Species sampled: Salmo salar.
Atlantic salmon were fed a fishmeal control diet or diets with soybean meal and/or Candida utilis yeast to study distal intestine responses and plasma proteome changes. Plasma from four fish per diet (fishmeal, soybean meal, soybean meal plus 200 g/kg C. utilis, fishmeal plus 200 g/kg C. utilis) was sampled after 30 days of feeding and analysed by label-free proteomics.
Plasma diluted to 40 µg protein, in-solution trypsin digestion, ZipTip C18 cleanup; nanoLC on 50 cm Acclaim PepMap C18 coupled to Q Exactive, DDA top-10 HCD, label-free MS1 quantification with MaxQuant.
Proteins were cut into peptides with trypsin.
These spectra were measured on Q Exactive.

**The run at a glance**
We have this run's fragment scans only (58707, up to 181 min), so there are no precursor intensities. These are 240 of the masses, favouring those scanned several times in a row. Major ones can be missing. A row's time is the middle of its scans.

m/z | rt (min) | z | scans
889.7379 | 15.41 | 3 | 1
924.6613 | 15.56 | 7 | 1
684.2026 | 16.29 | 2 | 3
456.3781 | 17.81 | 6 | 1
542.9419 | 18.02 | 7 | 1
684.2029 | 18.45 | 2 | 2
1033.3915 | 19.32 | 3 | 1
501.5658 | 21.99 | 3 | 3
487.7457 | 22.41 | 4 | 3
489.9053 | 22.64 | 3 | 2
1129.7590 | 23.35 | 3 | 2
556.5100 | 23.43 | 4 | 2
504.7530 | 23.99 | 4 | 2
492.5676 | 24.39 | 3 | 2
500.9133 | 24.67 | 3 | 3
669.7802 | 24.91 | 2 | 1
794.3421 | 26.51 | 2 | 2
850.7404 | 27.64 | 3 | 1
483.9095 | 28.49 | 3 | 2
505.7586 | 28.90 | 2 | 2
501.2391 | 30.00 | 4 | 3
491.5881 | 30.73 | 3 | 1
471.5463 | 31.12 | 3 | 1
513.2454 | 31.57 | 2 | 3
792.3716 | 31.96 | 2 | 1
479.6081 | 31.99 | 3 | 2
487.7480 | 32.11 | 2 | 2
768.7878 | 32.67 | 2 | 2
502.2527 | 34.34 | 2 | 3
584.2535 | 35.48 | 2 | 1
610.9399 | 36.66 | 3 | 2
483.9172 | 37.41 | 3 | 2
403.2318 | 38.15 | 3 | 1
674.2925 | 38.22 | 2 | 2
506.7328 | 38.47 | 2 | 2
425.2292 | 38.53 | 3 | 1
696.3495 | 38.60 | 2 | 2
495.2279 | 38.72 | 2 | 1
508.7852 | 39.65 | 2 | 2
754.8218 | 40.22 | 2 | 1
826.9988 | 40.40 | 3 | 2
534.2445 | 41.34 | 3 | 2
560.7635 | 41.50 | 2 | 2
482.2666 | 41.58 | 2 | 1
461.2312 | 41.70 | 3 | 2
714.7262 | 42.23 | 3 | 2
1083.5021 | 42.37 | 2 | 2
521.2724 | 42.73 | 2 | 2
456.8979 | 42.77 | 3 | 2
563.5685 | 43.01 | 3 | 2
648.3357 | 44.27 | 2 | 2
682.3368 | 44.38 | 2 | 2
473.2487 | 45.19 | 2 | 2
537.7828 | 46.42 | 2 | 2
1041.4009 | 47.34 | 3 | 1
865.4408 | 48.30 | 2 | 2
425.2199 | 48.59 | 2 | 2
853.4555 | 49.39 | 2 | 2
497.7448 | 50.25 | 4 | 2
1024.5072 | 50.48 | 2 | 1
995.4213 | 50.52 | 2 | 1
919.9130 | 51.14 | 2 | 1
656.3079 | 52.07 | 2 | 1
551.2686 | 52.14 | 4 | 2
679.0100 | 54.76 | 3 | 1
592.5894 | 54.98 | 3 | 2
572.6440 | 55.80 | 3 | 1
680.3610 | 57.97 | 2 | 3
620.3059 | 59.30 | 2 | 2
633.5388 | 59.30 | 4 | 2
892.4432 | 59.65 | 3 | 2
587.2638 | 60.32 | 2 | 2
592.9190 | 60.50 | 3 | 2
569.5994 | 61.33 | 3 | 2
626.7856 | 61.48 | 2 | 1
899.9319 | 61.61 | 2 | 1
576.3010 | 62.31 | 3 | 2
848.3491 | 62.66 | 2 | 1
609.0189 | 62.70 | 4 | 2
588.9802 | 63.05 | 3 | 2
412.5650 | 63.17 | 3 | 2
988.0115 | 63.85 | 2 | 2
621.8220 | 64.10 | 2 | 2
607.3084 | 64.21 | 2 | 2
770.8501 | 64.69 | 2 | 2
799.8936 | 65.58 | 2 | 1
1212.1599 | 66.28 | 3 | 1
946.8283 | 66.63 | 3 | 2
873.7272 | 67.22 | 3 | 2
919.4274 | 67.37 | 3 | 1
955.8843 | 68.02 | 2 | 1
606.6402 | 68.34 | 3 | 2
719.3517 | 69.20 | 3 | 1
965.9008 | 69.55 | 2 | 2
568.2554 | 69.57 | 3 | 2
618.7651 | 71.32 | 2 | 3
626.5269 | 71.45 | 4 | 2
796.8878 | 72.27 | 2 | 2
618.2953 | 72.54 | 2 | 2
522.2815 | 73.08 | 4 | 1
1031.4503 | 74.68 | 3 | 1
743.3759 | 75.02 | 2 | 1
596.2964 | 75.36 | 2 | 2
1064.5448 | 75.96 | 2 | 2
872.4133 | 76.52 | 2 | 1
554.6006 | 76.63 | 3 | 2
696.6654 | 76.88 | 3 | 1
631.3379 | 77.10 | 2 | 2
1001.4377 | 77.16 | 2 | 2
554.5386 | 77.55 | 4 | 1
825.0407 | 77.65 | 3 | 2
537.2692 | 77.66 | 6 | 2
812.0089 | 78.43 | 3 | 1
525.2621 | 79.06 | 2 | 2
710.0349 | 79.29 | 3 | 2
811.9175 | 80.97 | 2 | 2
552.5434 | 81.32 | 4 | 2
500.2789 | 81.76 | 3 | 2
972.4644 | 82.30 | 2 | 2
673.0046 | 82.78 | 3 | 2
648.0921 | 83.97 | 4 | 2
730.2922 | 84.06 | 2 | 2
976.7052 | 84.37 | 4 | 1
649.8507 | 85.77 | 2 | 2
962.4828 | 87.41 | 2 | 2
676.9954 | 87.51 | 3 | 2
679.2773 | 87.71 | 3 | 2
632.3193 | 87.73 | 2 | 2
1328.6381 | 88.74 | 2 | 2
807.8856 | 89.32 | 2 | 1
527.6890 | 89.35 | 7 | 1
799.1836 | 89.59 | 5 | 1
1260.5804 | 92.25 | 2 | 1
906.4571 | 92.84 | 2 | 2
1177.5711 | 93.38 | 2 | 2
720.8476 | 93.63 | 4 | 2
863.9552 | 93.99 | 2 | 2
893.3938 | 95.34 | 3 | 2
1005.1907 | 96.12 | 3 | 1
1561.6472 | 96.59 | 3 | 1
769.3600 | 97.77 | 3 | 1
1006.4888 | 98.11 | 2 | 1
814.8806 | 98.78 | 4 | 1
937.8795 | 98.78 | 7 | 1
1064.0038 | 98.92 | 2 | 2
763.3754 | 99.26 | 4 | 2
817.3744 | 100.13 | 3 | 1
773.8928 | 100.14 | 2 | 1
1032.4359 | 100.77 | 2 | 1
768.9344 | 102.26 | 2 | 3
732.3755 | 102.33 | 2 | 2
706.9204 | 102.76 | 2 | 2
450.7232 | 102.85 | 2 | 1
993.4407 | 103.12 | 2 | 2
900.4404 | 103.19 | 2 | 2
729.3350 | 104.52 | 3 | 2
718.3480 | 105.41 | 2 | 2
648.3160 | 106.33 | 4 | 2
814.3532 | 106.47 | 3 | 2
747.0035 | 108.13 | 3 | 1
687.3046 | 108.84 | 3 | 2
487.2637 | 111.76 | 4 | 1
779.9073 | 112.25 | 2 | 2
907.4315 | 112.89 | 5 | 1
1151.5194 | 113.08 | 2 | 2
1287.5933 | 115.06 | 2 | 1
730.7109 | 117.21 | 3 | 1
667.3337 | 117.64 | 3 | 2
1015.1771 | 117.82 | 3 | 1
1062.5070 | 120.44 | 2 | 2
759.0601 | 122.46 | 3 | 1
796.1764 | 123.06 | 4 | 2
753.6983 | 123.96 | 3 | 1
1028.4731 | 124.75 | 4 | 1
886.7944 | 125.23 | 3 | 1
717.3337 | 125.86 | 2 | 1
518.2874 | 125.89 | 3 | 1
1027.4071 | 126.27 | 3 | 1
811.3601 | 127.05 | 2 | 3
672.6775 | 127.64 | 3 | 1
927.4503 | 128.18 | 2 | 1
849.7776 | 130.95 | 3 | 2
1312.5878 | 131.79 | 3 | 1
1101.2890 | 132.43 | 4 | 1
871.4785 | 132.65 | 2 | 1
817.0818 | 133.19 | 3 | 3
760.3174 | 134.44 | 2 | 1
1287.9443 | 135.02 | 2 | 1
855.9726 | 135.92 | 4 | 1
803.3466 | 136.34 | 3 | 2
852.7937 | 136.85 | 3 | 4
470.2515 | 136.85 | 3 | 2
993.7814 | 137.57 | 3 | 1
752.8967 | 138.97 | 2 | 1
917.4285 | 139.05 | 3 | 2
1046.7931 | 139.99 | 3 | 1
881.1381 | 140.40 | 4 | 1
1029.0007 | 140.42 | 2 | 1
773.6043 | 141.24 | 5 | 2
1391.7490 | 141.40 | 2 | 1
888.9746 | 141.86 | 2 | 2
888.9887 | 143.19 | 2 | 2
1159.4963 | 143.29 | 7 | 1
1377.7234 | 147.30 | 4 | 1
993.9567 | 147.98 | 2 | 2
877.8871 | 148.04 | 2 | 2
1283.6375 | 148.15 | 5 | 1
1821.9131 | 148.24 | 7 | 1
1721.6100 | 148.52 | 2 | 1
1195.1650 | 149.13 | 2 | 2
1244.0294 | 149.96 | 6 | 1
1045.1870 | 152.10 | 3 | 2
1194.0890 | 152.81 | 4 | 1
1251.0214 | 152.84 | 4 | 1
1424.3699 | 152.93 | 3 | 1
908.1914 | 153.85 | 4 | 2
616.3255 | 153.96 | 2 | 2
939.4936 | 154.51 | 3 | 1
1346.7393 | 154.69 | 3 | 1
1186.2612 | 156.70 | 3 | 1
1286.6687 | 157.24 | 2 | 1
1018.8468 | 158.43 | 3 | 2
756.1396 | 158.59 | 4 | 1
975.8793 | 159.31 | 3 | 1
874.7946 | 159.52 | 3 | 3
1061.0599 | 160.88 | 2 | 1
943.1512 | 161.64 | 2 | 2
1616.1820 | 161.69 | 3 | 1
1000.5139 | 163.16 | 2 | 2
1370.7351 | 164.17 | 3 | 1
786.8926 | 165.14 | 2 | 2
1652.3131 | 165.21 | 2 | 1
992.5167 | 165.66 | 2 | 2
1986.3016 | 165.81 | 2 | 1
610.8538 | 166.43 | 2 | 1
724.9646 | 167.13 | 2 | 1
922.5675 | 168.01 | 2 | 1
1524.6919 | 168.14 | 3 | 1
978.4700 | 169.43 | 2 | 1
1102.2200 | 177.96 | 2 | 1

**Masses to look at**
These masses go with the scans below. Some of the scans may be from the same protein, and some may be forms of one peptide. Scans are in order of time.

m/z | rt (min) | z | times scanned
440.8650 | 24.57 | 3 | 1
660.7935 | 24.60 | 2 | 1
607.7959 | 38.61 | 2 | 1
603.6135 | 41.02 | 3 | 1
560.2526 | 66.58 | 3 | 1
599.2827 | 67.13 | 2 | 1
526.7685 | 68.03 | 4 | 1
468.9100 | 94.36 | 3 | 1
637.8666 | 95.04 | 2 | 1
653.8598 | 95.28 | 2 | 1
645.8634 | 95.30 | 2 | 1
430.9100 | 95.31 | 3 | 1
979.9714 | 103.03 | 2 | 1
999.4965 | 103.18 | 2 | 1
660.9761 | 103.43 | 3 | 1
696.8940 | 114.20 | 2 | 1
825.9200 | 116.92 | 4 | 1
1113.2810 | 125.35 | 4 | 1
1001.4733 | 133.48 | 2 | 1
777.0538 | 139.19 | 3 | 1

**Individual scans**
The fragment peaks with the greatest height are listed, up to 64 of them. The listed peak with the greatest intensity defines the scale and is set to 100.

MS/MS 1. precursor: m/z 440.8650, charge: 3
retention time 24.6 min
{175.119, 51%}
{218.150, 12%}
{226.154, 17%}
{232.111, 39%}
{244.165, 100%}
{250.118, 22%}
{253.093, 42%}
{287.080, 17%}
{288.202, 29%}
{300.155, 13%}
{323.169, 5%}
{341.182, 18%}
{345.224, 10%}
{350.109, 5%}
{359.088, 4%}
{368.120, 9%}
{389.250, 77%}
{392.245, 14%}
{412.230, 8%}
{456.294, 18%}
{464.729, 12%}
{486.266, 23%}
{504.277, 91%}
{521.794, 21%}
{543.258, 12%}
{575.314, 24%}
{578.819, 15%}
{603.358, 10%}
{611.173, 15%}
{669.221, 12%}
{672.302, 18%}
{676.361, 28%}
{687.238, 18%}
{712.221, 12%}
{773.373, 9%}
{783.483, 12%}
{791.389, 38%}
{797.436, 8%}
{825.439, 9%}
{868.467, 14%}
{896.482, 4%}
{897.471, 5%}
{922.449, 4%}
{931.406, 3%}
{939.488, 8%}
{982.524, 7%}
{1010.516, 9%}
Possible peptides:
1. NYDHDTADTIR, probability 99%
From: C3/C5 convertase (LOC106602980, A0A1S3RH23)
Peak annotations:
y1	175.119
a2	250.118
int DH	253.093
y2	288.202
int DHD	368.120
y3	389.250
y8^2	464.729
y4-18	486.266
y4	504.277
y5	575.314
y6	676.361
y7-18	773.373
y7	791.389

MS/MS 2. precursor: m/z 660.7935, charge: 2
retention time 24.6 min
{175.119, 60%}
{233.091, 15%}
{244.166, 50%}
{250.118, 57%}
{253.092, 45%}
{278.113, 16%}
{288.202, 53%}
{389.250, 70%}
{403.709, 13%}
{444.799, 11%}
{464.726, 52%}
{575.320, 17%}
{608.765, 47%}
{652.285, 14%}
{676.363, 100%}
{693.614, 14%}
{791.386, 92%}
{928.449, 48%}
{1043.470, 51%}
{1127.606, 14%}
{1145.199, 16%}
The same neutral mass as scan 1, in a different charge state and at about the same time. Recurring here: that scan's y1, y2, y3, y5, y6, y7 and y8^2.
Possible peptides:
1. NYDHDTADTIR, probability 99%
From: C3/C5 convertase (LOC106602980, A0A1S3RH23)
Peak annotations:
y1	175.119
a2	250.118
int DH	253.092
b2	278.113
y2	288.202
y3	389.250
y8^2	464.726
y5	575.320
prec-17^2	652.285
y6	676.363
y7	791.386
y8	928.449
y9	1043.470

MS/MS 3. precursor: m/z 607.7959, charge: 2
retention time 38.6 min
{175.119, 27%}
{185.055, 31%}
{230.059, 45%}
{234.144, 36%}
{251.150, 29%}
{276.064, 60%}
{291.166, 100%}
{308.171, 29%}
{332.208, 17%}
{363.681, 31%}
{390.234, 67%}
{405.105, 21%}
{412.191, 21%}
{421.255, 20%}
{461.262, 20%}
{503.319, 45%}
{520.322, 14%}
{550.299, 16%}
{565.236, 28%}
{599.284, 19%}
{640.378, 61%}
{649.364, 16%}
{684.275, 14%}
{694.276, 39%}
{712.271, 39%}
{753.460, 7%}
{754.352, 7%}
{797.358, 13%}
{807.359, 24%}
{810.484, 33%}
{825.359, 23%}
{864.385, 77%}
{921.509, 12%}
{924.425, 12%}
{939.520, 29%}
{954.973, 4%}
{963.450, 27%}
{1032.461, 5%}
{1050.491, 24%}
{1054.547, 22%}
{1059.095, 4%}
Possible peptides:
1. C(cam)DEGLHLVGSK, probability 99%
From: C3/C5 convertase (LOC106602980, A0A1S3RH23)
Peak annotations:
y2	234.144
int LH	251.150
b2	276.064
y3	291.166
int GLH	308.171
y4	390.234
b3	405.105
int GLHL	421.255
y9-18^2	461.262
y5	503.319
prec-17^2	599.284
y6	640.378
a6	684.275
b6	712.271
y7	753.460
a7	797.358
y8	810.484
b7	825.359
y9-18	921.509
b8	924.425
y9	939.520
y10	1054.547
Likely interfering peptide: EYKVDHSVGLEC(cam)TER, 3+, precursor 607.95. Ions: y1 175.119, y4 565.236, y7 864.385, y8 963.450, y9 1050.491

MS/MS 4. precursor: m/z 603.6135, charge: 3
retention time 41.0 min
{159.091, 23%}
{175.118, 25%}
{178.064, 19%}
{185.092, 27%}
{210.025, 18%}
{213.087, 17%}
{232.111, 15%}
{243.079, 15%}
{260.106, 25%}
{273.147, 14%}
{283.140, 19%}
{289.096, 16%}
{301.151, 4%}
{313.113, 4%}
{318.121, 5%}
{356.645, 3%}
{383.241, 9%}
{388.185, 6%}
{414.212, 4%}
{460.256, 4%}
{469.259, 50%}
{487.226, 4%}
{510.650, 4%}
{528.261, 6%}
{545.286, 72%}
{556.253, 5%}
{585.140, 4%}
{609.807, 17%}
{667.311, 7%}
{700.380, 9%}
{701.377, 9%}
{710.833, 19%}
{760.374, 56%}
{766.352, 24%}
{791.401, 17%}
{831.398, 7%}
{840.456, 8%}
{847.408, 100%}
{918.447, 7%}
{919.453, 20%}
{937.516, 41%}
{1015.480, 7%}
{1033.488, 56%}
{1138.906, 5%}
Possible peptides:
1. VC(cam)QSN(deam)GKWSGGTPIC(cam)R via the M+1 peak, probability 90%
From: C3/C5 convertase (LOC106602980, A0A1S3RH23)
Peak annotations:
imm(W)	159.091
y1	175.118
a2	232.111
b2	260.106
y4^2	273.147
int C(cam)Q	289.096
int N(deam)GK	301.151
y2-17	318.121
int SN(deam)GK	388.185
int N(deam)GKW	487.226
y4-17	528.261
y4	545.286
y11^2	609.807
y12^2	667.311
y13^2	710.833
y7	760.374
y14-17^2	766.352
y8	847.408
y9-18	1015.480
y9	1033.488

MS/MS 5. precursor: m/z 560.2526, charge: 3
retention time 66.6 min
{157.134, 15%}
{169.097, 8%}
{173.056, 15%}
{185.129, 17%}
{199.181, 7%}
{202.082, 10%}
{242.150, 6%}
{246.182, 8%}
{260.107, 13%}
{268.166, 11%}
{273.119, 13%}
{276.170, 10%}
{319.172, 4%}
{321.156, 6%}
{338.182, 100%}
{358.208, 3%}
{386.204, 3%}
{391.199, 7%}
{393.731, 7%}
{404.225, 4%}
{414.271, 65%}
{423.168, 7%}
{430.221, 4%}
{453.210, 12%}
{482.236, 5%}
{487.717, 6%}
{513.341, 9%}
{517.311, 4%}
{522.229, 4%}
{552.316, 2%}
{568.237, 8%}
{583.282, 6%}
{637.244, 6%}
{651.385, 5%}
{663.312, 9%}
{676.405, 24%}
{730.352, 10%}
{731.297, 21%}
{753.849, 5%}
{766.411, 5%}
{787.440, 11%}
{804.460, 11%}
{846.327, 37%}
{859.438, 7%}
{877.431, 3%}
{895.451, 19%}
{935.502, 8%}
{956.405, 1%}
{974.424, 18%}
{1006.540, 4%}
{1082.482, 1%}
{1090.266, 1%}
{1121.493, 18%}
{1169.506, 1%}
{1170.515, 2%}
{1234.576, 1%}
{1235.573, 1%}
Possible peptides:
1. GDSGGALFKDYDDYR, probability 90%
From: C3/C5 convertase (LOC106602980, A0A1S3RH23)
Peak annotations:
b2	173.056
int SGG	202.082
int GAL	242.150
int SGGA	273.119
y2-17	321.156
y2	338.182
int FKD	391.199
y3	453.210
y7^2	487.717
y4	568.237
y5	731.297
y13^2	753.849
y6	846.327
y7-18	956.405
y7	974.424
y8	1121.493
y9	1234.576
y9 13C	1235.573

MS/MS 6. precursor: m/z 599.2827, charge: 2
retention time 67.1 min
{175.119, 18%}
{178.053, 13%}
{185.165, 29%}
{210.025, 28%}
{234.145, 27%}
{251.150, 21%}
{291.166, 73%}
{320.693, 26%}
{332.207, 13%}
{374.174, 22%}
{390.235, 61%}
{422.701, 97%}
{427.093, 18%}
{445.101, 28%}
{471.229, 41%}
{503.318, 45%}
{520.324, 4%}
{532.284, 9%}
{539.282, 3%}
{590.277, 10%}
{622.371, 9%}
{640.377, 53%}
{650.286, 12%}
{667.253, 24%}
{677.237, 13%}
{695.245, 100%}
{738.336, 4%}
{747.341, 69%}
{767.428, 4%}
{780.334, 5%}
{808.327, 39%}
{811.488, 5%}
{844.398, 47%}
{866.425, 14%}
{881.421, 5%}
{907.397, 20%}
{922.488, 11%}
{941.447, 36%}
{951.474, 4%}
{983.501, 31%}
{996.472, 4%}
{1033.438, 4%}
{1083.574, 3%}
Compared with scan 3, this peptide measures about 17.03 Da lighter. Shared peaks include scan 3's y2, y3, y4, y5 and y6. Moved by the same mass: scan 3's b6 to 695.245, b7 to 808.327, b8 to 907.397.
Possible peptides:
1. C(pyrocam)DEGLHLVGSK, probability 70%
2. anything else, probability 30%
From: C3/C5 convertase (LOC106602980, A0A1S3RH23), if the peptide is right
Peak annotations:
y2	234.145
int LH	251.150
y3	291.166
y6^2	320.693
y4	390.235
b4-18	427.093
b4	445.101
y5	503.318
prec-18^2	590.277
y6-18	622.371
y6	640.377
a6	667.253
b6-18	677.237
b6	695.245
a7	780.334
b7	808.327
b8	907.397
b10-18	1033.438

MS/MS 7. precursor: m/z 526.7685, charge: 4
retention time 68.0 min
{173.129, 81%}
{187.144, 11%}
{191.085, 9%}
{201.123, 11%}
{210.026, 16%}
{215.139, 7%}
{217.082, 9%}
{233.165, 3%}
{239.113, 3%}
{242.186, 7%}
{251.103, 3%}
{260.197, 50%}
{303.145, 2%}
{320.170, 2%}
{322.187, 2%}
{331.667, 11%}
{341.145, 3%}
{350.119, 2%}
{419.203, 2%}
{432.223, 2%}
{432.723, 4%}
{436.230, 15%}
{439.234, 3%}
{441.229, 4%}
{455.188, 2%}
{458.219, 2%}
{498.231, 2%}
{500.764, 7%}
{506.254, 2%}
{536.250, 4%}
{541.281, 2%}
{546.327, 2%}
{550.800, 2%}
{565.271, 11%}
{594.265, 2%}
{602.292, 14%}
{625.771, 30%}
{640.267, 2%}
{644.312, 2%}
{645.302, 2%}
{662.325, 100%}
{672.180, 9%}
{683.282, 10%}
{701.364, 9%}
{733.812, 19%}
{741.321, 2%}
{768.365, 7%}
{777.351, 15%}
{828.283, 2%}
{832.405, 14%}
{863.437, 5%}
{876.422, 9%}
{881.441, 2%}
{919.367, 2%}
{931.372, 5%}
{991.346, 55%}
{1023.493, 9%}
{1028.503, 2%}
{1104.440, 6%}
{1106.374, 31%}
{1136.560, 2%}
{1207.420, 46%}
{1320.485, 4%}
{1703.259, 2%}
Possible peptides:
1. SLSETHANKLFVDPENFR, probability 99%
From: a variant or close relative of Hemoglobin subunit beta-1 (HBB1, C0H824)
Peak annotations:
a2	173.129
b2	201.123
y2	322.187
y5^2	331.667
int PEN	341.145
y3-17	419.203
y3	436.230
int SETH	455.188
b10^2	541.281
y4	565.271
y5-18	644.312
y5-17	645.302
y5	662.325
y6	777.351
y7	876.422
y8	1023.493

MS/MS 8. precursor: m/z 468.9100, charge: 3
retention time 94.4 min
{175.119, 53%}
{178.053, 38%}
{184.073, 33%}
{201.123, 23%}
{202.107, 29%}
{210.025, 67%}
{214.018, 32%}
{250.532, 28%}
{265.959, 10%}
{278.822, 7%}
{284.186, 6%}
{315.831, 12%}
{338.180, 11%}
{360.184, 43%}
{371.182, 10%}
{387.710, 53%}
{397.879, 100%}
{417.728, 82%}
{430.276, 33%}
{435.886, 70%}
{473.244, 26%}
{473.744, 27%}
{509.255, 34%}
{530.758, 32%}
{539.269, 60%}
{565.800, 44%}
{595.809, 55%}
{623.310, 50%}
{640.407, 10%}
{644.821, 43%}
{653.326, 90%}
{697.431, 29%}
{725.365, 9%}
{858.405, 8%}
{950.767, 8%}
Possible peptides:
1. VDINEVGPLALAR plus a calcium ion in place of two protons (+37.947 Da), site not determined, probability 90%
From: Hemoglobin subunit beta-1 (HBB1, C0H824) (or a close relative)
Peak annotations:
y1	175.119
y4	430.276
y12^3	435.886
y9-18^2	473.244
y9-18^2 13C	473.744
y10-17^2	530.758
y10^2	539.269
y11^2	595.809
y6	640.407
y12-17^2	644.821
y12^2	653.326
y7	697.431

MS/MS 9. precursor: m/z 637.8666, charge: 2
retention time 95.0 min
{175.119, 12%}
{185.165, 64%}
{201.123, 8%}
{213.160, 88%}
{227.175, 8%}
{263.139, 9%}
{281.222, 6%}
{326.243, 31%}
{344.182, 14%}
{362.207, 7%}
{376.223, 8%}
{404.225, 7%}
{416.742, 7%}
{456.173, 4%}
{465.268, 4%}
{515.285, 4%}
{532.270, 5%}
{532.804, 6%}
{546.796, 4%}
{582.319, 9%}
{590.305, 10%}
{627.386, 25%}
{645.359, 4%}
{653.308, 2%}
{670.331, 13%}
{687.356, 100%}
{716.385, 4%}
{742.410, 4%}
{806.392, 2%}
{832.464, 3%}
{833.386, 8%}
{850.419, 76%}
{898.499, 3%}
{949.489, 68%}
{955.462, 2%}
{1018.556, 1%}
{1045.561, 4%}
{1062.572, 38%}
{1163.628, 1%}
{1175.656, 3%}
Possible peptides:
1. VLIVYPWTQR, probability 99%
From: Hemoglobin subunit beta-1 (HBB1, C0H824) (or a close relative)
Peak annotations:
y1	175.119
a2	185.165
b2	213.160
int LI	227.175
int VY	263.139
b3	326.243
y5^2	344.182
int IVY	376.223
y3	404.225
y4	590.305
y5-17	670.331
y5	687.356
y6-17	833.386
y6	850.419
y7	949.489
y8	1062.572
y9	1175.656

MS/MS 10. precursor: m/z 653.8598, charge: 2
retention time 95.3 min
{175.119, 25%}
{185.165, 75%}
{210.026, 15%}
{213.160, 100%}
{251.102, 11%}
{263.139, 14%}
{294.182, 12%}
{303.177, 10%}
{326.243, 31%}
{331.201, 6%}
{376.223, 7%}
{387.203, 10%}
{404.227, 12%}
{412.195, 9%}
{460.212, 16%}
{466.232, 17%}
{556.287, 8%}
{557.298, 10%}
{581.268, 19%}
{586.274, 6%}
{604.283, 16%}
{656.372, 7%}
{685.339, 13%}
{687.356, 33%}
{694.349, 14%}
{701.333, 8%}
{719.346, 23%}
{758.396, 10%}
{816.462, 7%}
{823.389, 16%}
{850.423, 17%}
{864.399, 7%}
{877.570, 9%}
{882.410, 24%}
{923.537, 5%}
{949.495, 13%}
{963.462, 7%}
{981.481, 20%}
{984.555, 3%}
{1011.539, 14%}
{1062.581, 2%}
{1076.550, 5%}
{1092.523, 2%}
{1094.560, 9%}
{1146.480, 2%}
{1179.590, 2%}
Against scan 9, the neutral mass is about 31.99 Da heavier. The peaks in common include scan 9's b2, b3, y1 and y3. Shifted by that mass: that scan's y5 to 719.346, y6 to 882.410, y7 to 981.481, y8 to 1094.560.
Possible peptides:
1. VLIVYPW(diox)TQR, probability 85%
2. anything else, probability 15%
From: Hemoglobin subunit beta-1 (HBB1, C0H824) (or a close relative)
Peak annotations:
y1	175.119
a2	185.165
b2	213.160
int VY	263.139
y2	303.177
b3	326.243
int IVY	376.223
y3-17	387.203
y3	404.227
y4-18	604.283
y5-18	701.333
y5	719.346
y6-18	864.399
y6	882.410
y7-18	963.462
y7	981.481
y8-18	1076.550
y8	1094.560

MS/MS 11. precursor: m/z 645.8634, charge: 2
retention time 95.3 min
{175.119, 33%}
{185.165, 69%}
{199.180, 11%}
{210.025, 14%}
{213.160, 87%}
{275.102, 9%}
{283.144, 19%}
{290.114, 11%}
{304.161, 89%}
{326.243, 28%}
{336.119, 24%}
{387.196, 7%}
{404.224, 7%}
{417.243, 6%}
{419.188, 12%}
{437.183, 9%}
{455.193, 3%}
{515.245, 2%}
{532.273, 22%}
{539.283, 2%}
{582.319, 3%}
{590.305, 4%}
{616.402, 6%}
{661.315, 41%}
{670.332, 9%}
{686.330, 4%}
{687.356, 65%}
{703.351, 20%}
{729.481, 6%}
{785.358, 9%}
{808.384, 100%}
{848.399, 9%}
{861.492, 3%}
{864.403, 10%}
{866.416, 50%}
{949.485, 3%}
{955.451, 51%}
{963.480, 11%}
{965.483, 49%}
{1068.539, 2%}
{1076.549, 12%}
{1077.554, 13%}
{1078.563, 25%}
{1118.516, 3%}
Relative to scan 9, the neutral mass is about 15.99 Da heavier. Shared peaks include that scan's b2, b3, y1, y3 and y4. Shifted by that mass: that scan's y5 to 703.351, y6 to 866.416, y7 to 965.483, y8 to 1078.563.
Possible peptides:
1. VLIVYP(ox)WTQR, probability 55%
2. VLIVYPW(ox)TQR, probability 10%
3. anything else, probability 35%
From: Hemoglobin subunit beta-1 (HBB1, C0H824) (or a close relative), if the peptide is right
Peak annotations, taking the likeliest candidate:
y1	175.119
a2	185.165
b2	213.160
b3	326.243
y3-17	387.196
y3	404.224
y4	590.305
y5-17	686.330
y5	703.351
y6-18	848.399
y6	866.416
y7	965.483
y8	1078.563

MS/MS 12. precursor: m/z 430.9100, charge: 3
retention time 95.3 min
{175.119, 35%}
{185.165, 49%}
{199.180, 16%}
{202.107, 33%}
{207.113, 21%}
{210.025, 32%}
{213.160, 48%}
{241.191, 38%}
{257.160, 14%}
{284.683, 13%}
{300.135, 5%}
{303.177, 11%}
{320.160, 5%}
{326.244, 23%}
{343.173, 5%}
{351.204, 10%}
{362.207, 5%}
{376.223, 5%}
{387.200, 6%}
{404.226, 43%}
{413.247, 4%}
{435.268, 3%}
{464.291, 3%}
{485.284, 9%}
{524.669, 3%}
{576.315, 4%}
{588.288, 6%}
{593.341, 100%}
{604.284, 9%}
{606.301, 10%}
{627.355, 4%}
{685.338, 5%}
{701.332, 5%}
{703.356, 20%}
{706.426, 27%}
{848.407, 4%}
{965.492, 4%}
Compared with scan 9, the neutral mass is about 15.99 Da heavier. Recurring here: scan 9's b2, b3, y1 and y3. Moved by the same mass: that scan's y4 to 606.301, y5 to 703.356, y7 to 965.492.
Possible peptides:
1. VLIVYPW(ox)TQR, probability 75%
2. anything else, probability 25%
From: Hemoglobin subunit beta-1 (HBB1, C0H824) (or a close relative), if the peptide is right
Peak annotations:
y1	175.119
a2	185.165
b2	213.160
int PW(ox)	300.135
y2	303.177
b3	326.244
y5-18^2	343.173
int IVY	376.223
y3-17	387.200
y3	404.226
y4-18	588.288
y4	606.301
y5-18	685.338
y5	703.356
y6-18	848.407
y7	965.492

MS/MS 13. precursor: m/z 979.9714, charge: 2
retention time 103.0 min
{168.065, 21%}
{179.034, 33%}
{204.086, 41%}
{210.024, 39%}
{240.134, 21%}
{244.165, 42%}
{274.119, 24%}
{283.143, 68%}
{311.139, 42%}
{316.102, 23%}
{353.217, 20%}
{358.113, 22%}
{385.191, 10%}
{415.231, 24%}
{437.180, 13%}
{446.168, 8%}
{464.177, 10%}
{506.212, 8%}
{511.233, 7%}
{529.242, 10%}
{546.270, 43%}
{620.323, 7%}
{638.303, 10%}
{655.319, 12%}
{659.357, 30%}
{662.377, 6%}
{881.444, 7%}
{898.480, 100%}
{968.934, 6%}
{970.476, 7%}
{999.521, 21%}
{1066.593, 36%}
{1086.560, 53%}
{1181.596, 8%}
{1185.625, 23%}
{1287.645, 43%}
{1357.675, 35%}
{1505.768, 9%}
Possible peptides:
1. YFGSFGDVSTPAAIMGNPK, probability 99%
From: Hemoglobin subunit beta-1 (HBB1, C0H824) (or a close relative)
Peak annotations:
int PAA	240.134
y2	244.165
a2	283.143
b2	311.139
int PAAI	353.217
y4	415.231
b4-18	437.180
y5-17	529.242
y5	546.270
y6	659.357
y9	898.480
y10	999.521
y11	1086.560
y12	1185.625
y14	1357.675

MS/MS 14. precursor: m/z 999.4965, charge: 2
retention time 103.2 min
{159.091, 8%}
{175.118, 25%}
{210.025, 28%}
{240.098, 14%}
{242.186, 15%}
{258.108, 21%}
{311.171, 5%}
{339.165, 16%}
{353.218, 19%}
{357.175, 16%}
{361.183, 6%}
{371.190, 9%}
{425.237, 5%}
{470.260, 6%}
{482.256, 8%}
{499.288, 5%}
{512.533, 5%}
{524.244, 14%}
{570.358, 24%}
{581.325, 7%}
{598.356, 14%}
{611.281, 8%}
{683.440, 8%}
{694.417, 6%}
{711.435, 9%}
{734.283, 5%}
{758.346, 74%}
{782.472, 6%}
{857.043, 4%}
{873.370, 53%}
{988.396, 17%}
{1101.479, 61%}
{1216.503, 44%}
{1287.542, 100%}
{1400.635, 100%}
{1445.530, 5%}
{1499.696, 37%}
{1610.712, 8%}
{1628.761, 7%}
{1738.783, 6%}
Possible peptides:
1. KLEQVLADLDDFSYGER, probability 99%
From: C3/C5 convertase (LOC106602980, A0A1S3RH23)
Peak annotations:
y1	175.118
int EQ-18	240.098
b2	242.186
int EQ	258.108
int EQV-18	339.165
b3-18	353.218
int EQV	357.175
y3	361.183
int LEQ	371.190
int LEQV	470.260
b4-17	482.256
b4	499.288
y4	524.244
a5	570.358
b5-17	581.325
b5	598.356
y5	611.281
a6	683.440
b6-17	694.417
b6	711.435
y6	758.346
b7	782.472
y7	873.370
y8	988.396
y9	1101.479
y10	1216.503
y11	1287.542
y12	1400.635
y13	1499.696
y14-17	1610.712
y15-18	1738.783

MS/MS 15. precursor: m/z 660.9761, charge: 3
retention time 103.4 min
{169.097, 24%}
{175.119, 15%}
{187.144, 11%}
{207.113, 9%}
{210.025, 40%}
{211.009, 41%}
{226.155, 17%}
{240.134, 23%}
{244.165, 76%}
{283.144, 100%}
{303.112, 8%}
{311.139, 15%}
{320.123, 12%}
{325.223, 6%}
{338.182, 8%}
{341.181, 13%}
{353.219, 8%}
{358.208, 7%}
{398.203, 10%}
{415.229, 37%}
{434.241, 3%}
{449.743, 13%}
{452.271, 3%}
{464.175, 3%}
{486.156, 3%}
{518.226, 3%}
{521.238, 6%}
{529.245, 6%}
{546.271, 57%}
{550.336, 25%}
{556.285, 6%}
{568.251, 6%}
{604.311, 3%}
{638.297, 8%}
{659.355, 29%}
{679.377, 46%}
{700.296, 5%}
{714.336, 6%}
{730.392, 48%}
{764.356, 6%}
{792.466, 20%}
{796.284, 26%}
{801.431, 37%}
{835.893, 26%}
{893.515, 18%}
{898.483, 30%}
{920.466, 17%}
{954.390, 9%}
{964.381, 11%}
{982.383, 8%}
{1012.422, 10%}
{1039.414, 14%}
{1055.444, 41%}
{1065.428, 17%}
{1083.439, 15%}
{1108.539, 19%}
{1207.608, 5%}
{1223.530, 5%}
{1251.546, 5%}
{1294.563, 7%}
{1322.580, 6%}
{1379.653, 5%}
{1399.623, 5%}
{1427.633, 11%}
Possible peptides: no reliable match

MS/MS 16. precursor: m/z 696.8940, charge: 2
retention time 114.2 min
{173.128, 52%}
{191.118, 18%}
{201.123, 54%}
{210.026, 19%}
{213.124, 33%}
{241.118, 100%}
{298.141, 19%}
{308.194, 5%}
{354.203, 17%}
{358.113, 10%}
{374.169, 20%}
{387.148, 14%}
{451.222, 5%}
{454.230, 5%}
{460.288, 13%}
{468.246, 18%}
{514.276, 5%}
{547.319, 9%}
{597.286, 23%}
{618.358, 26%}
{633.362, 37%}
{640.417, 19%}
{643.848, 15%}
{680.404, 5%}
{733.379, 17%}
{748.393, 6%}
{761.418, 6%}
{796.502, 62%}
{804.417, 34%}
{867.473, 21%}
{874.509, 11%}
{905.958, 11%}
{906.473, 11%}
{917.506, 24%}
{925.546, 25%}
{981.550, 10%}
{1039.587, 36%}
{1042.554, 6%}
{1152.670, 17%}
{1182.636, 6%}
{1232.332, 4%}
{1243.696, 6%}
Possible peptides:
1. (+26)-VDINEVGPLALAR, probability 40%
2. anything else, probability 60%
From: Hemoglobin subunit beta-1 (HBB1, C0H824) (or a close relative), if the peptide is right
Peak annotations:
a2	213.124
b2	241.118
b3	354.203
b4-17	451.222
b4	468.246
b5	597.286
y6	640.417
y7-17	680.404
y8	796.502
y9	925.546
y10	1039.587
y11	1152.670

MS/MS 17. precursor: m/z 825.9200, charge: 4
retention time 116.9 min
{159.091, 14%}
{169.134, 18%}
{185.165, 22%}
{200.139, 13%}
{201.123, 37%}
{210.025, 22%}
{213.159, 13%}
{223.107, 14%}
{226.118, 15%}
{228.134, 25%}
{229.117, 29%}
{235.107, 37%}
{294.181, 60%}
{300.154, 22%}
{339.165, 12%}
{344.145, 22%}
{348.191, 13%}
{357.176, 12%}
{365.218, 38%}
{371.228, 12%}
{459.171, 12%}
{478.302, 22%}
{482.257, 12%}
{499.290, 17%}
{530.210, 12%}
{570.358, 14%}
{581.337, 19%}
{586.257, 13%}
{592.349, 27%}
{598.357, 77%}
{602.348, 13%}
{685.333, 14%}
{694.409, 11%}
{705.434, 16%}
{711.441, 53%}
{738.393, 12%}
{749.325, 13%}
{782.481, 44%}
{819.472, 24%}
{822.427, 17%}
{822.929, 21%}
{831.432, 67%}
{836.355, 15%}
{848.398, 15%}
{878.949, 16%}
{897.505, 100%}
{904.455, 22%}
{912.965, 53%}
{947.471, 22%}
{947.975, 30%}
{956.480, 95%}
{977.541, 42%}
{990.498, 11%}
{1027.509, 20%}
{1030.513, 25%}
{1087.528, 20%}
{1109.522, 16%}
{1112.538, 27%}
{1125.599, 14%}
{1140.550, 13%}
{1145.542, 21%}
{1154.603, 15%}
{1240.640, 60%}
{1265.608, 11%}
Possible peptides:
1. KLEQVLADLDDFSYGERENVGTNLNLAFK via the M+2 peak, probability 99%
From: C3/C5 convertase (LOC106602980, A0A1S3RH23)
Peak annotations:
int VL-28	185.165
int QV-28	200.139
int DL-28	201.123
int VL	213.159
int QV	228.134
int DL	229.117
int FS	235.107
y2	294.181
int LAD	300.154
int EQV-18	339.165
int DLD	344.145
y3-17	348.191
int EQV	357.176
y3	365.218
b3	371.228
int DLDD	459.171
y4	478.302
b4-17	482.257
b4	499.290
a5	570.358
y5	592.349
b5	598.357
b6-17	694.409
y6	705.434
b6	711.441
b7	782.481
y7	819.472
y15-18^2	822.427
y15-18^2 13C	822.929
y15^2	831.432
b8	897.505
y16-17^2	904.455
y16^2	912.965
y17-18^2	947.471
y17-17^2	947.975
y17^2	956.480
y9	977.541
y19^2	1087.528
b11	1240.640

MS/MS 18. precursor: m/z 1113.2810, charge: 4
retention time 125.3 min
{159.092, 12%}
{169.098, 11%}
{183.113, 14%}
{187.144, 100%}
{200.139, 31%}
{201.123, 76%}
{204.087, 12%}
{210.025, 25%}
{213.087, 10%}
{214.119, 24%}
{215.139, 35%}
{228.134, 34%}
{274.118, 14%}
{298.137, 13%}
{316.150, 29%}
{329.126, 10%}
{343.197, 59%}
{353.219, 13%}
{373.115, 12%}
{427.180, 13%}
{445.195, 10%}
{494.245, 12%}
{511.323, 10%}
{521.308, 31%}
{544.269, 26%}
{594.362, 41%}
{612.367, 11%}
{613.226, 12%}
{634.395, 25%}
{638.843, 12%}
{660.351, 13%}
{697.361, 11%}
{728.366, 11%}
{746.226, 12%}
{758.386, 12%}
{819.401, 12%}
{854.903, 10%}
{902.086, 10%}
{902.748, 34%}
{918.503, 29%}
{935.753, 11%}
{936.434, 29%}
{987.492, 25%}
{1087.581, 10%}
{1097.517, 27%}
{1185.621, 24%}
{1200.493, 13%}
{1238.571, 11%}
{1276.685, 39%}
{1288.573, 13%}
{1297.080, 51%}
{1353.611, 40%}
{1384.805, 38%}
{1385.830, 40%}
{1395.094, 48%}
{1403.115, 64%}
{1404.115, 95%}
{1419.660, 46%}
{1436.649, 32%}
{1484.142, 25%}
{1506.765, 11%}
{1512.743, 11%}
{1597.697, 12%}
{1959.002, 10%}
Possible peptides:
1. TIQVGLISWGTVNLC(cam)PDGNNDVQQESDDDSRDFHINLFK via the M+3 peak, probability 85%
2. anything else, probability 15%
From: C3/C5 convertase (LOC106602980, A0A1S3RH23)
Peak annotations:
imm(W)	159.092
a2	187.144
b2	215.139
b3	343.197
int C(cam)PD	373.115
y4	521.308
b6-18	594.362
b6	612.367
y5	634.395
y10^2	638.843
y14^2	854.903
y7	918.503
y24^3	935.753
y10	1276.685
y22-17^2	1288.573
y22^2	1297.080
y24^2	1403.115

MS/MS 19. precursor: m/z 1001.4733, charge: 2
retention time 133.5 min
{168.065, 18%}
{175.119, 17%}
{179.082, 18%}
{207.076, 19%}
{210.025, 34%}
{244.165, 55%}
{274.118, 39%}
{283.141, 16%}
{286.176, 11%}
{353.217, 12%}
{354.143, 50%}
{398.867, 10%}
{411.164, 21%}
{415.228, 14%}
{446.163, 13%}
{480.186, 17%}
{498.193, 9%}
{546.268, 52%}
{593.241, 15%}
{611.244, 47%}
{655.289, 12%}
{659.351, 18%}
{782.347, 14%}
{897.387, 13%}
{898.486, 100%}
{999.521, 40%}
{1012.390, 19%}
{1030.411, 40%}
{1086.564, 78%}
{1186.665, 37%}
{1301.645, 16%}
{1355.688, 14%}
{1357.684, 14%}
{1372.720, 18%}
Compared with scan 13, this peptide measures about 43.00 Da heavier. Recurring here: that scan's y2, y4, y5, y6, y9, y10, y11 and y14. Moved by the same mass: that scan's b2 to 354.143.
Possible peptides:
1. (carb)-YFGSFGDVSTPAAIMGNPK, probability 90%
From: Hemoglobin subunit beta-1 (HBB1, C0H824) (or a close relative)
Peak annotations:
a1	179.082
b1	207.076
y2	244.165
int PAAI	353.217
b2	354.143
b3	411.164
y4	415.228
b4-18	480.186
b4	498.193
y5	546.268
y6	659.351
y9	898.486
y10	999.521
y11	1086.564
y14	1357.684

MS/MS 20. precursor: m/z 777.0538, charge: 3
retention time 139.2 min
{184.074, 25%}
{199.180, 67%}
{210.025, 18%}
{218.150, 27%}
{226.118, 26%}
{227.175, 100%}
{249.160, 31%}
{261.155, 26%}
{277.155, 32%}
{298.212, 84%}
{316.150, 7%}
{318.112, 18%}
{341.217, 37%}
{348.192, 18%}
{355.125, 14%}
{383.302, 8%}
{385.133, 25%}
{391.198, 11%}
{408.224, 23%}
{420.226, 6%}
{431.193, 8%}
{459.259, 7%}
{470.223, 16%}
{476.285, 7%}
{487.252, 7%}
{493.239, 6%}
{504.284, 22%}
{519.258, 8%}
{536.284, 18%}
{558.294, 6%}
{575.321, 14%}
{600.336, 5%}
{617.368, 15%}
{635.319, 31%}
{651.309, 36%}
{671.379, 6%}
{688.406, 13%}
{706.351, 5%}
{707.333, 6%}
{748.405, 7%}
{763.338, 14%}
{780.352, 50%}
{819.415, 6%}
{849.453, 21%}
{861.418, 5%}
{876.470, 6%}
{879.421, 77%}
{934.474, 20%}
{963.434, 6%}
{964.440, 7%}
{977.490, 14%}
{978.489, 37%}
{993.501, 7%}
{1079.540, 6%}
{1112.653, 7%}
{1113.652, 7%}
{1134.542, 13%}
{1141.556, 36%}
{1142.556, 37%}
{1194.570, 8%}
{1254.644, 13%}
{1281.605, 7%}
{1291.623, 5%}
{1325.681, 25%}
Possible peptides:
1. LNIYIAMDISDSIVEDQFNK via the M+1 peak, probability 95%
From: C3/C5 convertase (LOC106602980, A0A1S3RH23)
Peak annotations:
y2	261.155
int DIS	316.150
int AMD	318.112
b3	341.217
int YIA	348.192
y3-17	391.198
y3	408.224
a4	476.285
b4-17	487.252
b4	504.284
y4-17	519.258
y4	536.284
b5-17	600.336
b5	617.368
y5	651.309
b6-17	671.379
b6	688.406
y6-17	763.338
y6	780.352
y7-18	861.418
y7	879.421
b8	934.474
y9	1079.540
y10	1194.570
y11	1281.605

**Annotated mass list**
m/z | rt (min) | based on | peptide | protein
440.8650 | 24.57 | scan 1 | NYDHDTADTIR | C3/C5 convertase (A0A1S3RH23)
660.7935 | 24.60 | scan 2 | NYDHDTADTIR | C3/C5 convertase (A0A1S3RH23)
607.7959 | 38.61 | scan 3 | C(cam)DEGLHLVGSK | C3/C5 convertase (A0A1S3RH23)
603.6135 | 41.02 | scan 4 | VC(cam)QSN(deam)GKWSGGTPIC(cam)R via the M+1 peak | C3/C5 convertase (A0A1S3RH23)
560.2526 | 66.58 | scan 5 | GDSGGALFKDYDDYR | C3/C5 convertase (A0A1S3RH23)
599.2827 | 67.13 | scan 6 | C(pyrocam)DEGLHLVGSK (uncertain) | C3/C5 convertase (A0A1S3RH23), if the peptide is right
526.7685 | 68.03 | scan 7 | SLSETHANKLFVDPENFR | a variant or close relative of HBB1
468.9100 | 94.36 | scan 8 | VDINEVGPLALAR and a calcium ion in place of two protons (+37.947 Da), position not fixed by the fragments | HBB1 (or a close relative)
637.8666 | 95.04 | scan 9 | VLIVYPWTQR | HBB1 (or a close relative)
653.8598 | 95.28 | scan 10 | VLIVYPW(diox)TQR | HBB1 (or a close relative)
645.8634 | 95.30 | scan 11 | VLIVYP(ox)WTQR (uncertain) | HBB1 (or a close relative), if the peptide is right
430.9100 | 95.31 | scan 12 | VLIVYPW(ox)TQR (uncertain) | HBB1 (or a close relative), if the peptide is right
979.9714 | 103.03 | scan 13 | YFGSFGDVSTPAAIMGNPK | HBB1 (or a close relative)
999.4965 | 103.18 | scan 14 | KLEQVLADLDDFSYGER | C3/C5 convertase (A0A1S3RH23)
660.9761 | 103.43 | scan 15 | unknown | -
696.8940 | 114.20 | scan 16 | (+26)-VDINEVGPLALAR (only a guess) | HBB1 (or a close relative), if the peptide is right
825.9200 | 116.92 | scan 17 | KLEQVLADLDDFSYGERENVGTNLNLAFK via the M+2 peak | C3/C5 convertase (A0A1S3RH23)
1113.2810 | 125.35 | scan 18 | TIQVGLISWGTVNLC(cam)PDGNNDVQQESDDDSRDFHINLFK via the M+3 peak | C3/C5 convertase (A0A1S3RH23)
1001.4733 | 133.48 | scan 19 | (carb)-YFGSFGDVSTPAAIMGNPK | HBB1 (or a close relative)
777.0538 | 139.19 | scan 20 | LNIYIAMDISDSIVEDQFNK via the M+1 peak | C3/C5 convertase (A0A1S3RH23)

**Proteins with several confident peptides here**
- Scans 1, 2, 3, 4, 5, 14, 17, 18 and 20: 8 peptides of C3/C5 convertase (LOC106602980, A0A1S3RH23). These scans cover residues 136-151, 186-196, 261-280, 326-354, 475-485 and 695-748 of its 772 residues. Scan 6 may belong here too.
- Scans 7, 8, 9, 10, 13 and 19: 4 peptides of Hemoglobin subunit beta-1 (HBB1, C0H824) or of its close relatives. Scans 11, 12 and 16 may belong here too.